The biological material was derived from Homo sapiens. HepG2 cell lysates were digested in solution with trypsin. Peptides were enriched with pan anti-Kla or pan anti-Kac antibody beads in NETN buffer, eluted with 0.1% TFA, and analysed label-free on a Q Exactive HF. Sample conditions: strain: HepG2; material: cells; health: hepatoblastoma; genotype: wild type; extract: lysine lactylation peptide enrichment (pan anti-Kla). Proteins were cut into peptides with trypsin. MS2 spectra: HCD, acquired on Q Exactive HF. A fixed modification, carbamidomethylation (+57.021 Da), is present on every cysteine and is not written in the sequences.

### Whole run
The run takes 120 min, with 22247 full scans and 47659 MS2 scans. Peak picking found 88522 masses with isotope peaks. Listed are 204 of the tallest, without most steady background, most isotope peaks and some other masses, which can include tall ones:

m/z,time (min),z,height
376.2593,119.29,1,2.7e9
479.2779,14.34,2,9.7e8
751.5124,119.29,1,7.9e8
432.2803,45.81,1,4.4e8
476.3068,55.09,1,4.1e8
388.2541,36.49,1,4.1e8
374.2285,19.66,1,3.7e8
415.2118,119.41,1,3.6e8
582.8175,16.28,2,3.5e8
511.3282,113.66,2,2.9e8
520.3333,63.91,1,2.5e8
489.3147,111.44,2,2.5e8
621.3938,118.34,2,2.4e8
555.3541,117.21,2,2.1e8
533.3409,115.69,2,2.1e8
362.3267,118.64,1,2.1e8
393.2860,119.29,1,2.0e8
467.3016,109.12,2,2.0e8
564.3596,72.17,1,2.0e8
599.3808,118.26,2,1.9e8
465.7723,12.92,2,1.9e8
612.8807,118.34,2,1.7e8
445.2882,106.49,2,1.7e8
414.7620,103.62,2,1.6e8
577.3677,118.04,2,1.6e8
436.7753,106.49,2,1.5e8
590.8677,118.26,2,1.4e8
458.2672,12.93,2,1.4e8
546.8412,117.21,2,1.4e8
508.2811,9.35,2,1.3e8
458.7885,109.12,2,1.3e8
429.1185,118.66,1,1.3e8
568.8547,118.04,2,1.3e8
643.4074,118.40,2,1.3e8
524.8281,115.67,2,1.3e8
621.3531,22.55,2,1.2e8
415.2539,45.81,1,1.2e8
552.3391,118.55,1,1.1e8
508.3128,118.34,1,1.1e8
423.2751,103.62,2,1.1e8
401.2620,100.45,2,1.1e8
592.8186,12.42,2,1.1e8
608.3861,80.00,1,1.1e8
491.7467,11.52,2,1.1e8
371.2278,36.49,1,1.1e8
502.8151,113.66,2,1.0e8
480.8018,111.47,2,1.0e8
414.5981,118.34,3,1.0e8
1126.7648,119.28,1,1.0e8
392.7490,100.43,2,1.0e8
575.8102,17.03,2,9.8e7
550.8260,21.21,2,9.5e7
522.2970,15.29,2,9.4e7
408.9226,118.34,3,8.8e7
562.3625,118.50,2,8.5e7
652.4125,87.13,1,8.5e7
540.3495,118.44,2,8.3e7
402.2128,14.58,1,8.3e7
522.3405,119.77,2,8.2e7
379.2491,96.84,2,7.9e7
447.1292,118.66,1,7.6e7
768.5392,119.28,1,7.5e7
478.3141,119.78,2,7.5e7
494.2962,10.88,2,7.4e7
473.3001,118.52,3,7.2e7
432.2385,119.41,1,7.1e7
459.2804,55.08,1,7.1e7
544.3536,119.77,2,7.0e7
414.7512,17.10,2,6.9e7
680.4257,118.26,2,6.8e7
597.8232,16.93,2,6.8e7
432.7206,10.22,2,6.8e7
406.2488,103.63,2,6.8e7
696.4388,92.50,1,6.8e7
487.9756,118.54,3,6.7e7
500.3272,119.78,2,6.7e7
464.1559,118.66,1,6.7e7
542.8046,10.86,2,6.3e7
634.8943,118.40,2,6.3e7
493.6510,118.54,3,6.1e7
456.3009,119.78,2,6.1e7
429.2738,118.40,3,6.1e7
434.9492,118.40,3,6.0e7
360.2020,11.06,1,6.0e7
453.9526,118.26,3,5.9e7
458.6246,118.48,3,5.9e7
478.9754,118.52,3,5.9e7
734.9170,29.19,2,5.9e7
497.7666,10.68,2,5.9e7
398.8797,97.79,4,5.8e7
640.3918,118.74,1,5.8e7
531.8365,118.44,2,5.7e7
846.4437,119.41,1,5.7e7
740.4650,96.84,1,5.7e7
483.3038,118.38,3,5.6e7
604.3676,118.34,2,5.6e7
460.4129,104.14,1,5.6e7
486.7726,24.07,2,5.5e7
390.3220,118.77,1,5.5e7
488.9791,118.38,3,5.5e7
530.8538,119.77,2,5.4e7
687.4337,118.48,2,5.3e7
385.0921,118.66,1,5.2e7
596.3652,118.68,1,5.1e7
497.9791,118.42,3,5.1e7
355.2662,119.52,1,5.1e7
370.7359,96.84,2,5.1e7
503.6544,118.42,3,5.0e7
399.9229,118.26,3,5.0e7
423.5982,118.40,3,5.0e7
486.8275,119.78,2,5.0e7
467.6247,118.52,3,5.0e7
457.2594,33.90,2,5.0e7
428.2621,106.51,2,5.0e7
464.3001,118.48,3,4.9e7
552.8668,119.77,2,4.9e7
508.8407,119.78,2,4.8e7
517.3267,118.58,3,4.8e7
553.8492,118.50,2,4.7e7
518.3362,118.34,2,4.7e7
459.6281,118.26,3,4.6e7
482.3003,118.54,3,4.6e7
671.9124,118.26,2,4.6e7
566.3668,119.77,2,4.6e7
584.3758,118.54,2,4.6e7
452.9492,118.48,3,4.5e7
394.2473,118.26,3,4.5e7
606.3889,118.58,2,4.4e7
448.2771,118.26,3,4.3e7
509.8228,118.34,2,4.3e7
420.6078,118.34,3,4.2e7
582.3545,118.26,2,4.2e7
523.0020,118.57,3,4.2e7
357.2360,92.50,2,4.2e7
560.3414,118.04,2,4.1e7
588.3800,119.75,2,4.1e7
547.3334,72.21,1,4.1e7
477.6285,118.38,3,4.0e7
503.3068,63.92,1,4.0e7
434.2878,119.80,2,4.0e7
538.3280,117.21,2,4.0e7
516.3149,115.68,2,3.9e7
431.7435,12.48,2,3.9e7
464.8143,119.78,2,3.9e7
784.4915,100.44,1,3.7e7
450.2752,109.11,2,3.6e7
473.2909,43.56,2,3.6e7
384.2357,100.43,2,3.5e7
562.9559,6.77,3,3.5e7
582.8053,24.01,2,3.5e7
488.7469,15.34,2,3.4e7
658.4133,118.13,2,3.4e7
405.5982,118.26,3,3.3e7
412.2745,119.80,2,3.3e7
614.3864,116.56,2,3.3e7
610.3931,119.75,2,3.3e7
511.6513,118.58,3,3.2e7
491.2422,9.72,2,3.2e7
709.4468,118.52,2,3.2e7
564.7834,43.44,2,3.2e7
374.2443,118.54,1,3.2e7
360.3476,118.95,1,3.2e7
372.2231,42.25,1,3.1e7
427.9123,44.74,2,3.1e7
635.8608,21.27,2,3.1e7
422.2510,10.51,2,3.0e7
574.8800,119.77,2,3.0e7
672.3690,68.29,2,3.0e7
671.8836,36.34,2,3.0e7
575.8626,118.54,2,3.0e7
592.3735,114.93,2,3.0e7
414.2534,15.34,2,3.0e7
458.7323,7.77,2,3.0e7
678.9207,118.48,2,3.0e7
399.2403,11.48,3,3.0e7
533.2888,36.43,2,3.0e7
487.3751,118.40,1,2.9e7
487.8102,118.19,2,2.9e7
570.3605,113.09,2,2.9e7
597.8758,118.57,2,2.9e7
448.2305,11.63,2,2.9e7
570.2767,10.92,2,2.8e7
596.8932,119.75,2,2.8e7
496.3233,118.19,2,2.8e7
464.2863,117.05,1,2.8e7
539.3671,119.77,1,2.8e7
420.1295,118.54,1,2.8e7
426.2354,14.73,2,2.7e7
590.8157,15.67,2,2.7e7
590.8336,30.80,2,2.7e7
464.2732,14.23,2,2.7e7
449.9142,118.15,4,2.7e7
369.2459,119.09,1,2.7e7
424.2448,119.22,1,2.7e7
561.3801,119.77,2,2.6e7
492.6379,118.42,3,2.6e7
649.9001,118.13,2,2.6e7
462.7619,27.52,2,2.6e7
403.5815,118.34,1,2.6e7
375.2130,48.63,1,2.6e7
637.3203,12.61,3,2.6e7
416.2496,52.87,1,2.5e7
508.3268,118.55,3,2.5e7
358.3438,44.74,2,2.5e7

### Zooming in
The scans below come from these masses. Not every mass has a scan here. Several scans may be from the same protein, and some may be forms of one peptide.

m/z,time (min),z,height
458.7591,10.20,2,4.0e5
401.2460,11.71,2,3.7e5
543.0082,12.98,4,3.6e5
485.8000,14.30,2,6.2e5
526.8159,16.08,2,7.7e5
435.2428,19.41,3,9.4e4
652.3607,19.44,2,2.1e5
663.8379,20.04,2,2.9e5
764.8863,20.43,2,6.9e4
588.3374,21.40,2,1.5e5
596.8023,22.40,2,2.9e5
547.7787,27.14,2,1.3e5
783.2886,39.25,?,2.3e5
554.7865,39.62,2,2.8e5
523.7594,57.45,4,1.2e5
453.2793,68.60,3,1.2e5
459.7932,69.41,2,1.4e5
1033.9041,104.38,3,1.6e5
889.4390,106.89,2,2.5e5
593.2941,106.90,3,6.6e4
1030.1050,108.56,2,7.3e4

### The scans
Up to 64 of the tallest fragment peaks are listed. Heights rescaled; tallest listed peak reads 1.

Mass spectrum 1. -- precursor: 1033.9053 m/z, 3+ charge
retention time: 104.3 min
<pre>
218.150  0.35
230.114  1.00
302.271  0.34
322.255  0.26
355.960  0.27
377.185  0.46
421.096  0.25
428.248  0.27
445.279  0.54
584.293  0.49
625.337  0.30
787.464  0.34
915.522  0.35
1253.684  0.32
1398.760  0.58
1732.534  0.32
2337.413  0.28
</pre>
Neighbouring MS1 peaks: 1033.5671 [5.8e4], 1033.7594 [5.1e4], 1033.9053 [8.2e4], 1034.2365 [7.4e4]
First choice: TQFLTTPISQAQK[Lactyl]LAGAQQVQTQIQVAK isolated at M+1
Match confidence: 0.40
Other candidates: none found
From: E1A-binding protein p400 (EP400, Q96L91), if the peptide is right
Assigned peaks:
218.150 y2
230.114 b2
377.185 b3
428.248 y4-NH3
445.279 y4
787.464 y7
915.522 y8
1253.684 y11-NH3
1398.760 y13

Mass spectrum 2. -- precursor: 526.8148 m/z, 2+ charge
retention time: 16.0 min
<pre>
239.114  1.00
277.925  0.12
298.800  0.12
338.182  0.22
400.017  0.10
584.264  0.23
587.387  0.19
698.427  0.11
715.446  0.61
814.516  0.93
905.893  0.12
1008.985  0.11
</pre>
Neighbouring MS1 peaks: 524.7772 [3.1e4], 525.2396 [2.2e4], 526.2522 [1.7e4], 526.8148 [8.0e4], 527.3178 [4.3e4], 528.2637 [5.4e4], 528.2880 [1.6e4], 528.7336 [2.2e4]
First choice: THVQVIK[Lactyl]R
Match confidence: 0.40
Other candidates: none found
From: Histone deacetylase 7 (HDAC7, Q8WUI4), if the peptide is right
Assigned peaks:
239.114 b2
338.182 b3
587.387 y4
698.427 y5-NH3
715.446 y5
814.516 y6

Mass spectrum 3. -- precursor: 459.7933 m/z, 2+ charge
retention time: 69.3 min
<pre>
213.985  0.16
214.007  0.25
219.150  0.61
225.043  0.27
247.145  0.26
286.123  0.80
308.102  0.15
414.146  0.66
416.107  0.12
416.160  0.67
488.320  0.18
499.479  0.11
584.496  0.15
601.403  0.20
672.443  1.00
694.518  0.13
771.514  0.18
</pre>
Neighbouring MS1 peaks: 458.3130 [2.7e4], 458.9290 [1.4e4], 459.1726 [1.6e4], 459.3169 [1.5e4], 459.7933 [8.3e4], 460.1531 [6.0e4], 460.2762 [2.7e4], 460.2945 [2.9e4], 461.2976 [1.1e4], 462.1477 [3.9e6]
First choice: FVALLK[Lactyl]R
Match confidence: 0.90
Other candidates: none found
From: Phosphofurin acidic cluster sorting protein 1 (PACS1, Q6VY07)
Assigned peaks:
219.150 a2
247.145 b2
488.320 y3
601.403 y4
672.443 y5
771.514 y6

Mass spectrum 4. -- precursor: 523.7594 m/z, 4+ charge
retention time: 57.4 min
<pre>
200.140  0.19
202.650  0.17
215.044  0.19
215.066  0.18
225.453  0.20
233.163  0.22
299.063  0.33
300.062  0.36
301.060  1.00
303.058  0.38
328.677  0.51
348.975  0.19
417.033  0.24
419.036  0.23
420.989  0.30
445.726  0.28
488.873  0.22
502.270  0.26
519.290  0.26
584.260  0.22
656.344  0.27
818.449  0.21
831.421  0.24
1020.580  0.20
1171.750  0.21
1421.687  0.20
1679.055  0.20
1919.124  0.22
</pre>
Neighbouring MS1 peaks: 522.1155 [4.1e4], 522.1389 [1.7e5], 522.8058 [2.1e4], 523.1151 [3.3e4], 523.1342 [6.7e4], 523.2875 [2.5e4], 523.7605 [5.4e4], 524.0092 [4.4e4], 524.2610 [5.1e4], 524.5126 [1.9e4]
First choice: FLRPSDDEELSFHSK[Lactyl]GR
Match confidence: 0.35
Other candidates: none found
From: CWF19-like protein 2 (CWF19L2, Q2TBE0), if the peptide is right
Assigned peaks:
233.163 a2
328.677 y5 2+
445.726 y7 2+
502.270 y8 2+
519.290 y4
656.344 y5

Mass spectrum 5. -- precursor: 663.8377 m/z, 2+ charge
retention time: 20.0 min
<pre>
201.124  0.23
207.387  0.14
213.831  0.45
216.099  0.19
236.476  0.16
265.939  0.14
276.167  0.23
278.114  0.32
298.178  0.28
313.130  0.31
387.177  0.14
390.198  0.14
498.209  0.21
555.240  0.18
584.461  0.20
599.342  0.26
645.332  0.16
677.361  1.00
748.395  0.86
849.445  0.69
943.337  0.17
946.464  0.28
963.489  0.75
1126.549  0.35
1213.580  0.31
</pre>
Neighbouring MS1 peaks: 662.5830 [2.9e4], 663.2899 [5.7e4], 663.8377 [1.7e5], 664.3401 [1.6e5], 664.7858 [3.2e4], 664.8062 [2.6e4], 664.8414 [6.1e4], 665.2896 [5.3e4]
First choice: LSYNTASNK[Lactyl]TR
Match confidence: 0.75
Other candidates: none found
From: Large ribosomal subunit protein eL34 (RPL34, P49207), if the peptide is right
Assigned peaks:
201.124 b2
216.099 int(NT)
276.167 y2
278.114 int(YN)
677.361 y5
748.395 y6
849.445 y7
946.464 y8-NH3
963.489 y8
1126.549 y9
1213.580 y10

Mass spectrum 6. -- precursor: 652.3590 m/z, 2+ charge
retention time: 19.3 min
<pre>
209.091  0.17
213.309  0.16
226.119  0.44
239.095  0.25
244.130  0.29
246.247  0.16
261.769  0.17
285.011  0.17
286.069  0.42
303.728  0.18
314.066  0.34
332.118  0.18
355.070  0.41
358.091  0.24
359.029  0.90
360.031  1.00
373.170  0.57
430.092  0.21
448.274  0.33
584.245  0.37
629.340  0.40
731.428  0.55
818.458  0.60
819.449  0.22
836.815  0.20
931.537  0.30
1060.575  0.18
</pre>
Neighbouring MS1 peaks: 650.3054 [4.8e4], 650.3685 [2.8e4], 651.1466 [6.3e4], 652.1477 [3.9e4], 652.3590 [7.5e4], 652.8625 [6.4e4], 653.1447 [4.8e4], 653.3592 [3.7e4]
First choice: DKEISPSVTK[Lactyl]K
Match confidence: 0.85
Other candidates: none found
From: RING1 and YY1-binding protein (RYBP, Q8N488)
Assigned peaks:
226.119 b2-H2O
244.130 b2
373.170 b3
448.274 y3
731.428 y6
818.458 y7
931.537 y8
1060.575 y9

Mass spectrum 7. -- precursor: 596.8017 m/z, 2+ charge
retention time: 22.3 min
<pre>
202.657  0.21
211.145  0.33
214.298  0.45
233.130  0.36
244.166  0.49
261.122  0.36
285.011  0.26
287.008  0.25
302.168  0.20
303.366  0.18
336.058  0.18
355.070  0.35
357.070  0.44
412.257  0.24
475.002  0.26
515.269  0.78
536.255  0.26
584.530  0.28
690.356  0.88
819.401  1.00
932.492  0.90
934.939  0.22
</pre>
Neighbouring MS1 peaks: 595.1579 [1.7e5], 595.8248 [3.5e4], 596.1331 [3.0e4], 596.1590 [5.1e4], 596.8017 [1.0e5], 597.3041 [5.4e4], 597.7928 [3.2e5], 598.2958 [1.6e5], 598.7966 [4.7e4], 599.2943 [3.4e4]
First choice: YPLESK[Lactyl]NNR
Match confidence: 0.85
Other candidates: none found
From: Protein Jade-3 (JADE3, Q92613)
Assigned peaks:
211.145 int(PL)
233.130 a2
261.122 b2
302.168 y4 2+
515.269 y8 2+
690.356 y5
819.401 y6
932.492 y7

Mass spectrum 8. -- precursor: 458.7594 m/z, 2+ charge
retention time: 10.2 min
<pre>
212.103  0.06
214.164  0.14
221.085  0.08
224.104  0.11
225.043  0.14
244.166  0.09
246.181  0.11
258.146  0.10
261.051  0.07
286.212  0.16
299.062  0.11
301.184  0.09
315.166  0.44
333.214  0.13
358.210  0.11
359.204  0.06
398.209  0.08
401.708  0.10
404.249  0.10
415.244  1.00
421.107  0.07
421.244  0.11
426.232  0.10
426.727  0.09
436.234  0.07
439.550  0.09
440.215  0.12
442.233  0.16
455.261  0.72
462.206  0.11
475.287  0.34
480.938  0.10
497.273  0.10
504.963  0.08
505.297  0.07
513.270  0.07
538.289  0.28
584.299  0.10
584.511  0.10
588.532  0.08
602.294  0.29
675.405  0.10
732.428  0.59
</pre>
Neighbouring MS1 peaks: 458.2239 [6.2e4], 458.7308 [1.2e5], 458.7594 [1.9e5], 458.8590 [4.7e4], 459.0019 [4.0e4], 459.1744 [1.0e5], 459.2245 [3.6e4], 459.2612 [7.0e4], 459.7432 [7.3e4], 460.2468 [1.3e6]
First choice: SPGK[Lactyl]AASVK
Match confidence: 0.90
Other candidates: none found
From: Heterochromatin protein 1-binding protein 3 (HP1BP3, Q5SSJ5)
Assigned peaks:
224.104 b3-H2O
246.181 y2
258.146 int(ASV)
333.214 y3
404.249 y4
415.244 y8 2+
442.233 b4
475.287 y5
497.273 int(PGK[Lactyl]AA)
513.270 b5
584.299 b6
675.405 y6
732.428 y7

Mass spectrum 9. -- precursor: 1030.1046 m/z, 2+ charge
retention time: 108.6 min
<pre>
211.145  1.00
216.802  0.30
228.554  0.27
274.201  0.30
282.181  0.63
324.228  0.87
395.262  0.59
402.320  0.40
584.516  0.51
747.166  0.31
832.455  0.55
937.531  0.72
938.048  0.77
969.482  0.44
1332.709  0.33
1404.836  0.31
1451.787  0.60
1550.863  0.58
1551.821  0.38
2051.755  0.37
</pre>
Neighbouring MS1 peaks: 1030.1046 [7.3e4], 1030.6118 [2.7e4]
First choice: ALPLIVGAQLIHADKLGEK[Lactyl] isolated at M+1
Match confidence: 0.30
Other candidates: ALPLIVGAQLIHADK[Lactyl]LGEK isolated at M+1 (confidence 0.10)
Positional isomers that this scan does not fully resolve.
From: Heterochromatin protein 1-binding protein 3 (HP1BP3, Q5SSJ5), if the peptide is right
Assigned peaks for the first candidate:
211.145 int(LP)
282.181 b3
324.228 int(LPL)
395.262 b4
832.455 y7
937.531 y17 2+
969.482 y8
1451.787 y13
1550.863 y14

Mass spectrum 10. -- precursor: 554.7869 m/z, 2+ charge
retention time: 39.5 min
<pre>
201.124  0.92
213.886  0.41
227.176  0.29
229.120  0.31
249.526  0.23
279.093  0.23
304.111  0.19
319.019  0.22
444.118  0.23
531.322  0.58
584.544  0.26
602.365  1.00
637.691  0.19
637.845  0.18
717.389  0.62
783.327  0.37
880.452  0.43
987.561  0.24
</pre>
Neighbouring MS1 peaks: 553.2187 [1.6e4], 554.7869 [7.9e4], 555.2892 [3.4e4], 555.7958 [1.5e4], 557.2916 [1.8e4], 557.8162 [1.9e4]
First choice: DLYDAGVK[Lactyl]R
Match confidence: 0.75
Other candidates: none found
From: Annexin A2 (ANXA2, P07355) (or a close relative), if the peptide is right
Assigned peaks:
201.124 a2
229.120 b2
531.322 y4
602.365 y5
717.389 y6
880.452 y7

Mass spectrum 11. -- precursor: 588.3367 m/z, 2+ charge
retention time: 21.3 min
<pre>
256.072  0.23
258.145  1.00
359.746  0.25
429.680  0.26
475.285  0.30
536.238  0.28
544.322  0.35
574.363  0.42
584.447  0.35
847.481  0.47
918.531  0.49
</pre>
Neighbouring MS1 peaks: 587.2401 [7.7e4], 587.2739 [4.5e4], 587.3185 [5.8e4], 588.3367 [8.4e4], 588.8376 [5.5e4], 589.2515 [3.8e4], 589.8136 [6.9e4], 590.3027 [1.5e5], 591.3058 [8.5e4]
First choice: SAVASSVVK[Lactyl]QK
Match confidence: 0.40
Other candidates: none found
From: Histone deacetylase 7 (HDAC7, Q8WUI4), if the peptide is right
Assigned peaks:
258.145 b3
475.285 y3
574.363 y4
847.481 y7
918.531 y8

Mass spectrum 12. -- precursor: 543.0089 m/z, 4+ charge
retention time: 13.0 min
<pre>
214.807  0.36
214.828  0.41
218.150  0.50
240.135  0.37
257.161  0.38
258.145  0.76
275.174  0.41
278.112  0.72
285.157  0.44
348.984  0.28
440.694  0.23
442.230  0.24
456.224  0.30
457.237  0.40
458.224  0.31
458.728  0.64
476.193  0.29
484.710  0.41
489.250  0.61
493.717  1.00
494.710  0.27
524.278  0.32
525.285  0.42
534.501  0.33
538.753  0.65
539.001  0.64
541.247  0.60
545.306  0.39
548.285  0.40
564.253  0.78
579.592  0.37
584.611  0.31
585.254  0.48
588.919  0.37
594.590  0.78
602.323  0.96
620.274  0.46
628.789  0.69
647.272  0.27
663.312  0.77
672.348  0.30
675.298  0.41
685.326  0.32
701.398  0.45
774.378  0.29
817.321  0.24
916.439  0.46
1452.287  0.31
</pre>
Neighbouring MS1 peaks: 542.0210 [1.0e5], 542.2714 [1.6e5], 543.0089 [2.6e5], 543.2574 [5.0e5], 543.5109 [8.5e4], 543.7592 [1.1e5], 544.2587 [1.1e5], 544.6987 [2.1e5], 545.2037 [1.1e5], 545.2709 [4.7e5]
First choice: K[Lactyl]KCPSTHSEELHDCIQK
Match confidence: 0.60
Other candidates: KK[Lactyl]CPSTHSEELHDCIQK (confidence 0.30)
Positional isomers that this scan does not fully resolve.
From: Glutamate--cysteine ligase regulatory subunit (GCLM, P48507)
Assigned peaks for the first candidate:
257.161 y2-H2O
258.145 y2-NH3
275.174 y2
456.224 b7 2+
457.237 y7 2+
489.250 b3
538.753 precursor-NH3 4+
539.001 precursor-NH3 4+ iso1
541.247 b13 3+
548.285 y4
564.253 b9 2+
594.590 b14 3+
620.274 b10-NH3 2+
628.789 b10 2+
663.312 y5
685.326 b11 2+
774.378 b6

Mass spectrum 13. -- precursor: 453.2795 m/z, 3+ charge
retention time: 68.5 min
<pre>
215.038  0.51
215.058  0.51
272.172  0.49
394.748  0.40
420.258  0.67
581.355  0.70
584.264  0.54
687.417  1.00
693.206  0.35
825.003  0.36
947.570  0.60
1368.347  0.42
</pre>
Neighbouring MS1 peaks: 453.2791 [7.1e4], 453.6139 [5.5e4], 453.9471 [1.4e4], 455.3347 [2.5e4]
First choice: VPTIFLSK[Lactyl]KPR
Match confidence: 0.25
Other candidates: VPTIFLSKK[Lactyl]PR (confidence 0.15)
Positional isomers that this scan does not fully resolve.
From: Phosphofurin acidic cluster sorting protein 1 (PACS1, Q6VY07), if the peptide is right
Assigned peaks for the first candidate:
272.172 y2
420.258 y10 3+
581.355 y9 2+
687.417 y5
947.570 y7

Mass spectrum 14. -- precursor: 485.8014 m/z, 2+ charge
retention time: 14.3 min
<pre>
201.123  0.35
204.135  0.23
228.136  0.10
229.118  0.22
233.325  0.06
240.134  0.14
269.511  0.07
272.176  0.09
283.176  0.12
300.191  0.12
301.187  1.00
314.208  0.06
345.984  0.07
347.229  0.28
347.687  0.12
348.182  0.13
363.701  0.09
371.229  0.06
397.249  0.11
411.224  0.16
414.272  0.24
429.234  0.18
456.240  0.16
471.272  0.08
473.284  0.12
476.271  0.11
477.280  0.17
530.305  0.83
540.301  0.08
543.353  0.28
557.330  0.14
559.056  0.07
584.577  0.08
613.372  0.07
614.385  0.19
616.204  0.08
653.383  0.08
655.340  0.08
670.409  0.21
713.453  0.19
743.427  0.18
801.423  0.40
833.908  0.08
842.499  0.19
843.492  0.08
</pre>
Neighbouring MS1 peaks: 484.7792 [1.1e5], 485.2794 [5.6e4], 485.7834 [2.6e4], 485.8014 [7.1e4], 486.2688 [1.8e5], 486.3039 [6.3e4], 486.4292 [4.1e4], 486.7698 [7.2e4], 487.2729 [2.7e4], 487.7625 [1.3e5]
First choice: KEVK[Lactyl]LPGK
Match confidence: 0.75
Other candidates: none found
From: Heterochromatin protein 1-binding protein 3 (HP1BP3, Q5SSJ5), if the peptide is right
Assigned peaks:
204.135 y2
240.134 b2-H2O
283.176 y3-H2O
301.187 y3
397.249 y4-NH3
411.224 int(EVK[Lactyl]-H2O)
414.272 y4
429.234 int(EVK[Lactyl])
540.301 b4-NH3
557.330 b4
614.385 y5
653.383 b5-NH3
670.409 b5
713.453 y6
842.499 y7

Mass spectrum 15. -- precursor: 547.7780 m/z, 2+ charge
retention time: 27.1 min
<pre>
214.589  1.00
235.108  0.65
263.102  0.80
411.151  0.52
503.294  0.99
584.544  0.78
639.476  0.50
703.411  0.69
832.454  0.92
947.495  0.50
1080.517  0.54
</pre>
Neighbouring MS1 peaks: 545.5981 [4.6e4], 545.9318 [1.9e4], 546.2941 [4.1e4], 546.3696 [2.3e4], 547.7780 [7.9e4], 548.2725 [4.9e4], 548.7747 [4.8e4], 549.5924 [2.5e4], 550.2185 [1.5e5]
First choice: FDEK[Lactyl]QSLR
Match confidence: 0.90
Other candidates: none found
From: Protein HEXIM1 (HEXIM1, O94992)
Assigned peaks:
235.108 a2
263.102 b2
503.294 y4
703.411 y5
832.454 y6

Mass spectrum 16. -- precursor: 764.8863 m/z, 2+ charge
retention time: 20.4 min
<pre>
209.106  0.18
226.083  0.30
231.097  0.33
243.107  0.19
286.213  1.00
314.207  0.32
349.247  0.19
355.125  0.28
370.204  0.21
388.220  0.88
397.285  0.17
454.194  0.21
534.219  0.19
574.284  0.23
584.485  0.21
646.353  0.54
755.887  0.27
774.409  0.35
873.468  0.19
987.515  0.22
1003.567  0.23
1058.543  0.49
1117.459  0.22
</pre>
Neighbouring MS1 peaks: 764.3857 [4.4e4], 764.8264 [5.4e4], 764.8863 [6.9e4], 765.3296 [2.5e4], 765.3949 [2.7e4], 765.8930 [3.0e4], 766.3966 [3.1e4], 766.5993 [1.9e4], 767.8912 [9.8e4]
First choice: QNEVANVQPSSK[Lactyl]R
Match confidence: 0.85
Other candidates: none found
From: PAX-interacting protein 1 (PAXIP1, Q6ZW49)
Assigned peaks:
226.083 b2-NH3
243.107 b2
355.125 b3-NH3
454.194 b4-NH3
646.353 y5
755.887 precursor-H2O 2+
774.409 y6
873.468 y7
987.515 y8
1058.543 y9

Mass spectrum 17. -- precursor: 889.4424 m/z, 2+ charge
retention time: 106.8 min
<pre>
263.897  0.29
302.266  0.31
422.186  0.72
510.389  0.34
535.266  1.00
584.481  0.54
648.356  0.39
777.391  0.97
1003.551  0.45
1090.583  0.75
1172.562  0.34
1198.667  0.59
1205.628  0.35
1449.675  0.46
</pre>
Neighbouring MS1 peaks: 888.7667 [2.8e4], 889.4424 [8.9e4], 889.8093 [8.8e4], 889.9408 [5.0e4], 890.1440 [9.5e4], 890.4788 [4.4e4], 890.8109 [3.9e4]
First choice: GLGTDEDSLIEIICSR
Match confidence: 0.90
Other candidates: none found
From: Annexin A2 (ANXA2, P07355) (or a close relative)
Assigned peaks:
422.186 y3
535.266 y4
648.356 y5
777.391 y6
1003.551 y8
1090.583 y9
1205.628 y10
1449.675 y12

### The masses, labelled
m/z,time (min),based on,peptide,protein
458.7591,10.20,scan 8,SPGK[Lactyl]AASVK,HP1BP3
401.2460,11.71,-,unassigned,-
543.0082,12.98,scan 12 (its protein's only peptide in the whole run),K[Lactyl]KCPSTHSEELHDCIQK (site uncertain),GCLM (rests on one peptide)
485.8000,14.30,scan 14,KEVK[Lactyl]LPGK (uncertain),"HP1BP3, if the peptide is right"
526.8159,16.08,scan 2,THVQVIK[Lactyl]R (only a guess),"HDAC7, if the peptide is right"
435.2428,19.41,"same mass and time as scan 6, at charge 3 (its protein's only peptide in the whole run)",DKEISPSVTK[Lactyl]K,RYBP (rests on one peptide)
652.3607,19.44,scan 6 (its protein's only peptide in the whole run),DKEISPSVTK[Lactyl]K,RYBP (rests on one peptide)
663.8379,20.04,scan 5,LSYNTASNK[Lactyl]TR (uncertain),"RPL34, if the peptide is right"
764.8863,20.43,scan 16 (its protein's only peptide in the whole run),QNEVANVQPSSK[Lactyl]R,PAXIP1 (rests on one peptide)
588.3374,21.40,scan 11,SAVASSVVK[Lactyl]QK (only a guess),"HDAC7, if the peptide is right"
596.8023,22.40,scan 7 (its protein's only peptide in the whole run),YPLESK[Lactyl]NNR,JADE3 (rests on one peptide)
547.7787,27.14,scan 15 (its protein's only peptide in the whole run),FDEK[Lactyl]QSLR,HEXIM1 (rests on one peptide)
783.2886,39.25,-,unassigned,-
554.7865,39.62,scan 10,DLYDAGVK[Lactyl]R (uncertain),"ANXA2 (or a close relative), if the peptide is right"
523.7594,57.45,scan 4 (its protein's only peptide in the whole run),FLRPSDDEELSFHSK[Lactyl]GR (only a guess),"CWF19L2, if the peptide is right (rests on one peptide)"
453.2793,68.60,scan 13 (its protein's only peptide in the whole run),VPTIFLSK[Lactyl]KPR (only a guess),"PACS1, if the peptide is right (rests on one peptide)"
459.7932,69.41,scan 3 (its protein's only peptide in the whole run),FVALLK[Lactyl]R,PACS1 (rests on one peptide)
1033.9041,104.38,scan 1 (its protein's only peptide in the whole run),TQFLTTPISQAQK[Lactyl]LAGAQQVQTQIQVAK isolated at M+1 (only a guess),"EP400, if the peptide is right (rests on one peptide)"
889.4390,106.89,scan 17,GLGTDEDSLIEIICSR,ANXA2 (or a close relative)
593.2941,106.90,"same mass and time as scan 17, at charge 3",GLGTDEDSLIEIICSR,ANXA2 (or a close relative)
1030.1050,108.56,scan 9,ALPLIVGAQLIHADKLGEK[Lactyl] isolated at M+1 (only a guess),"HP1BP3, if the peptide is right"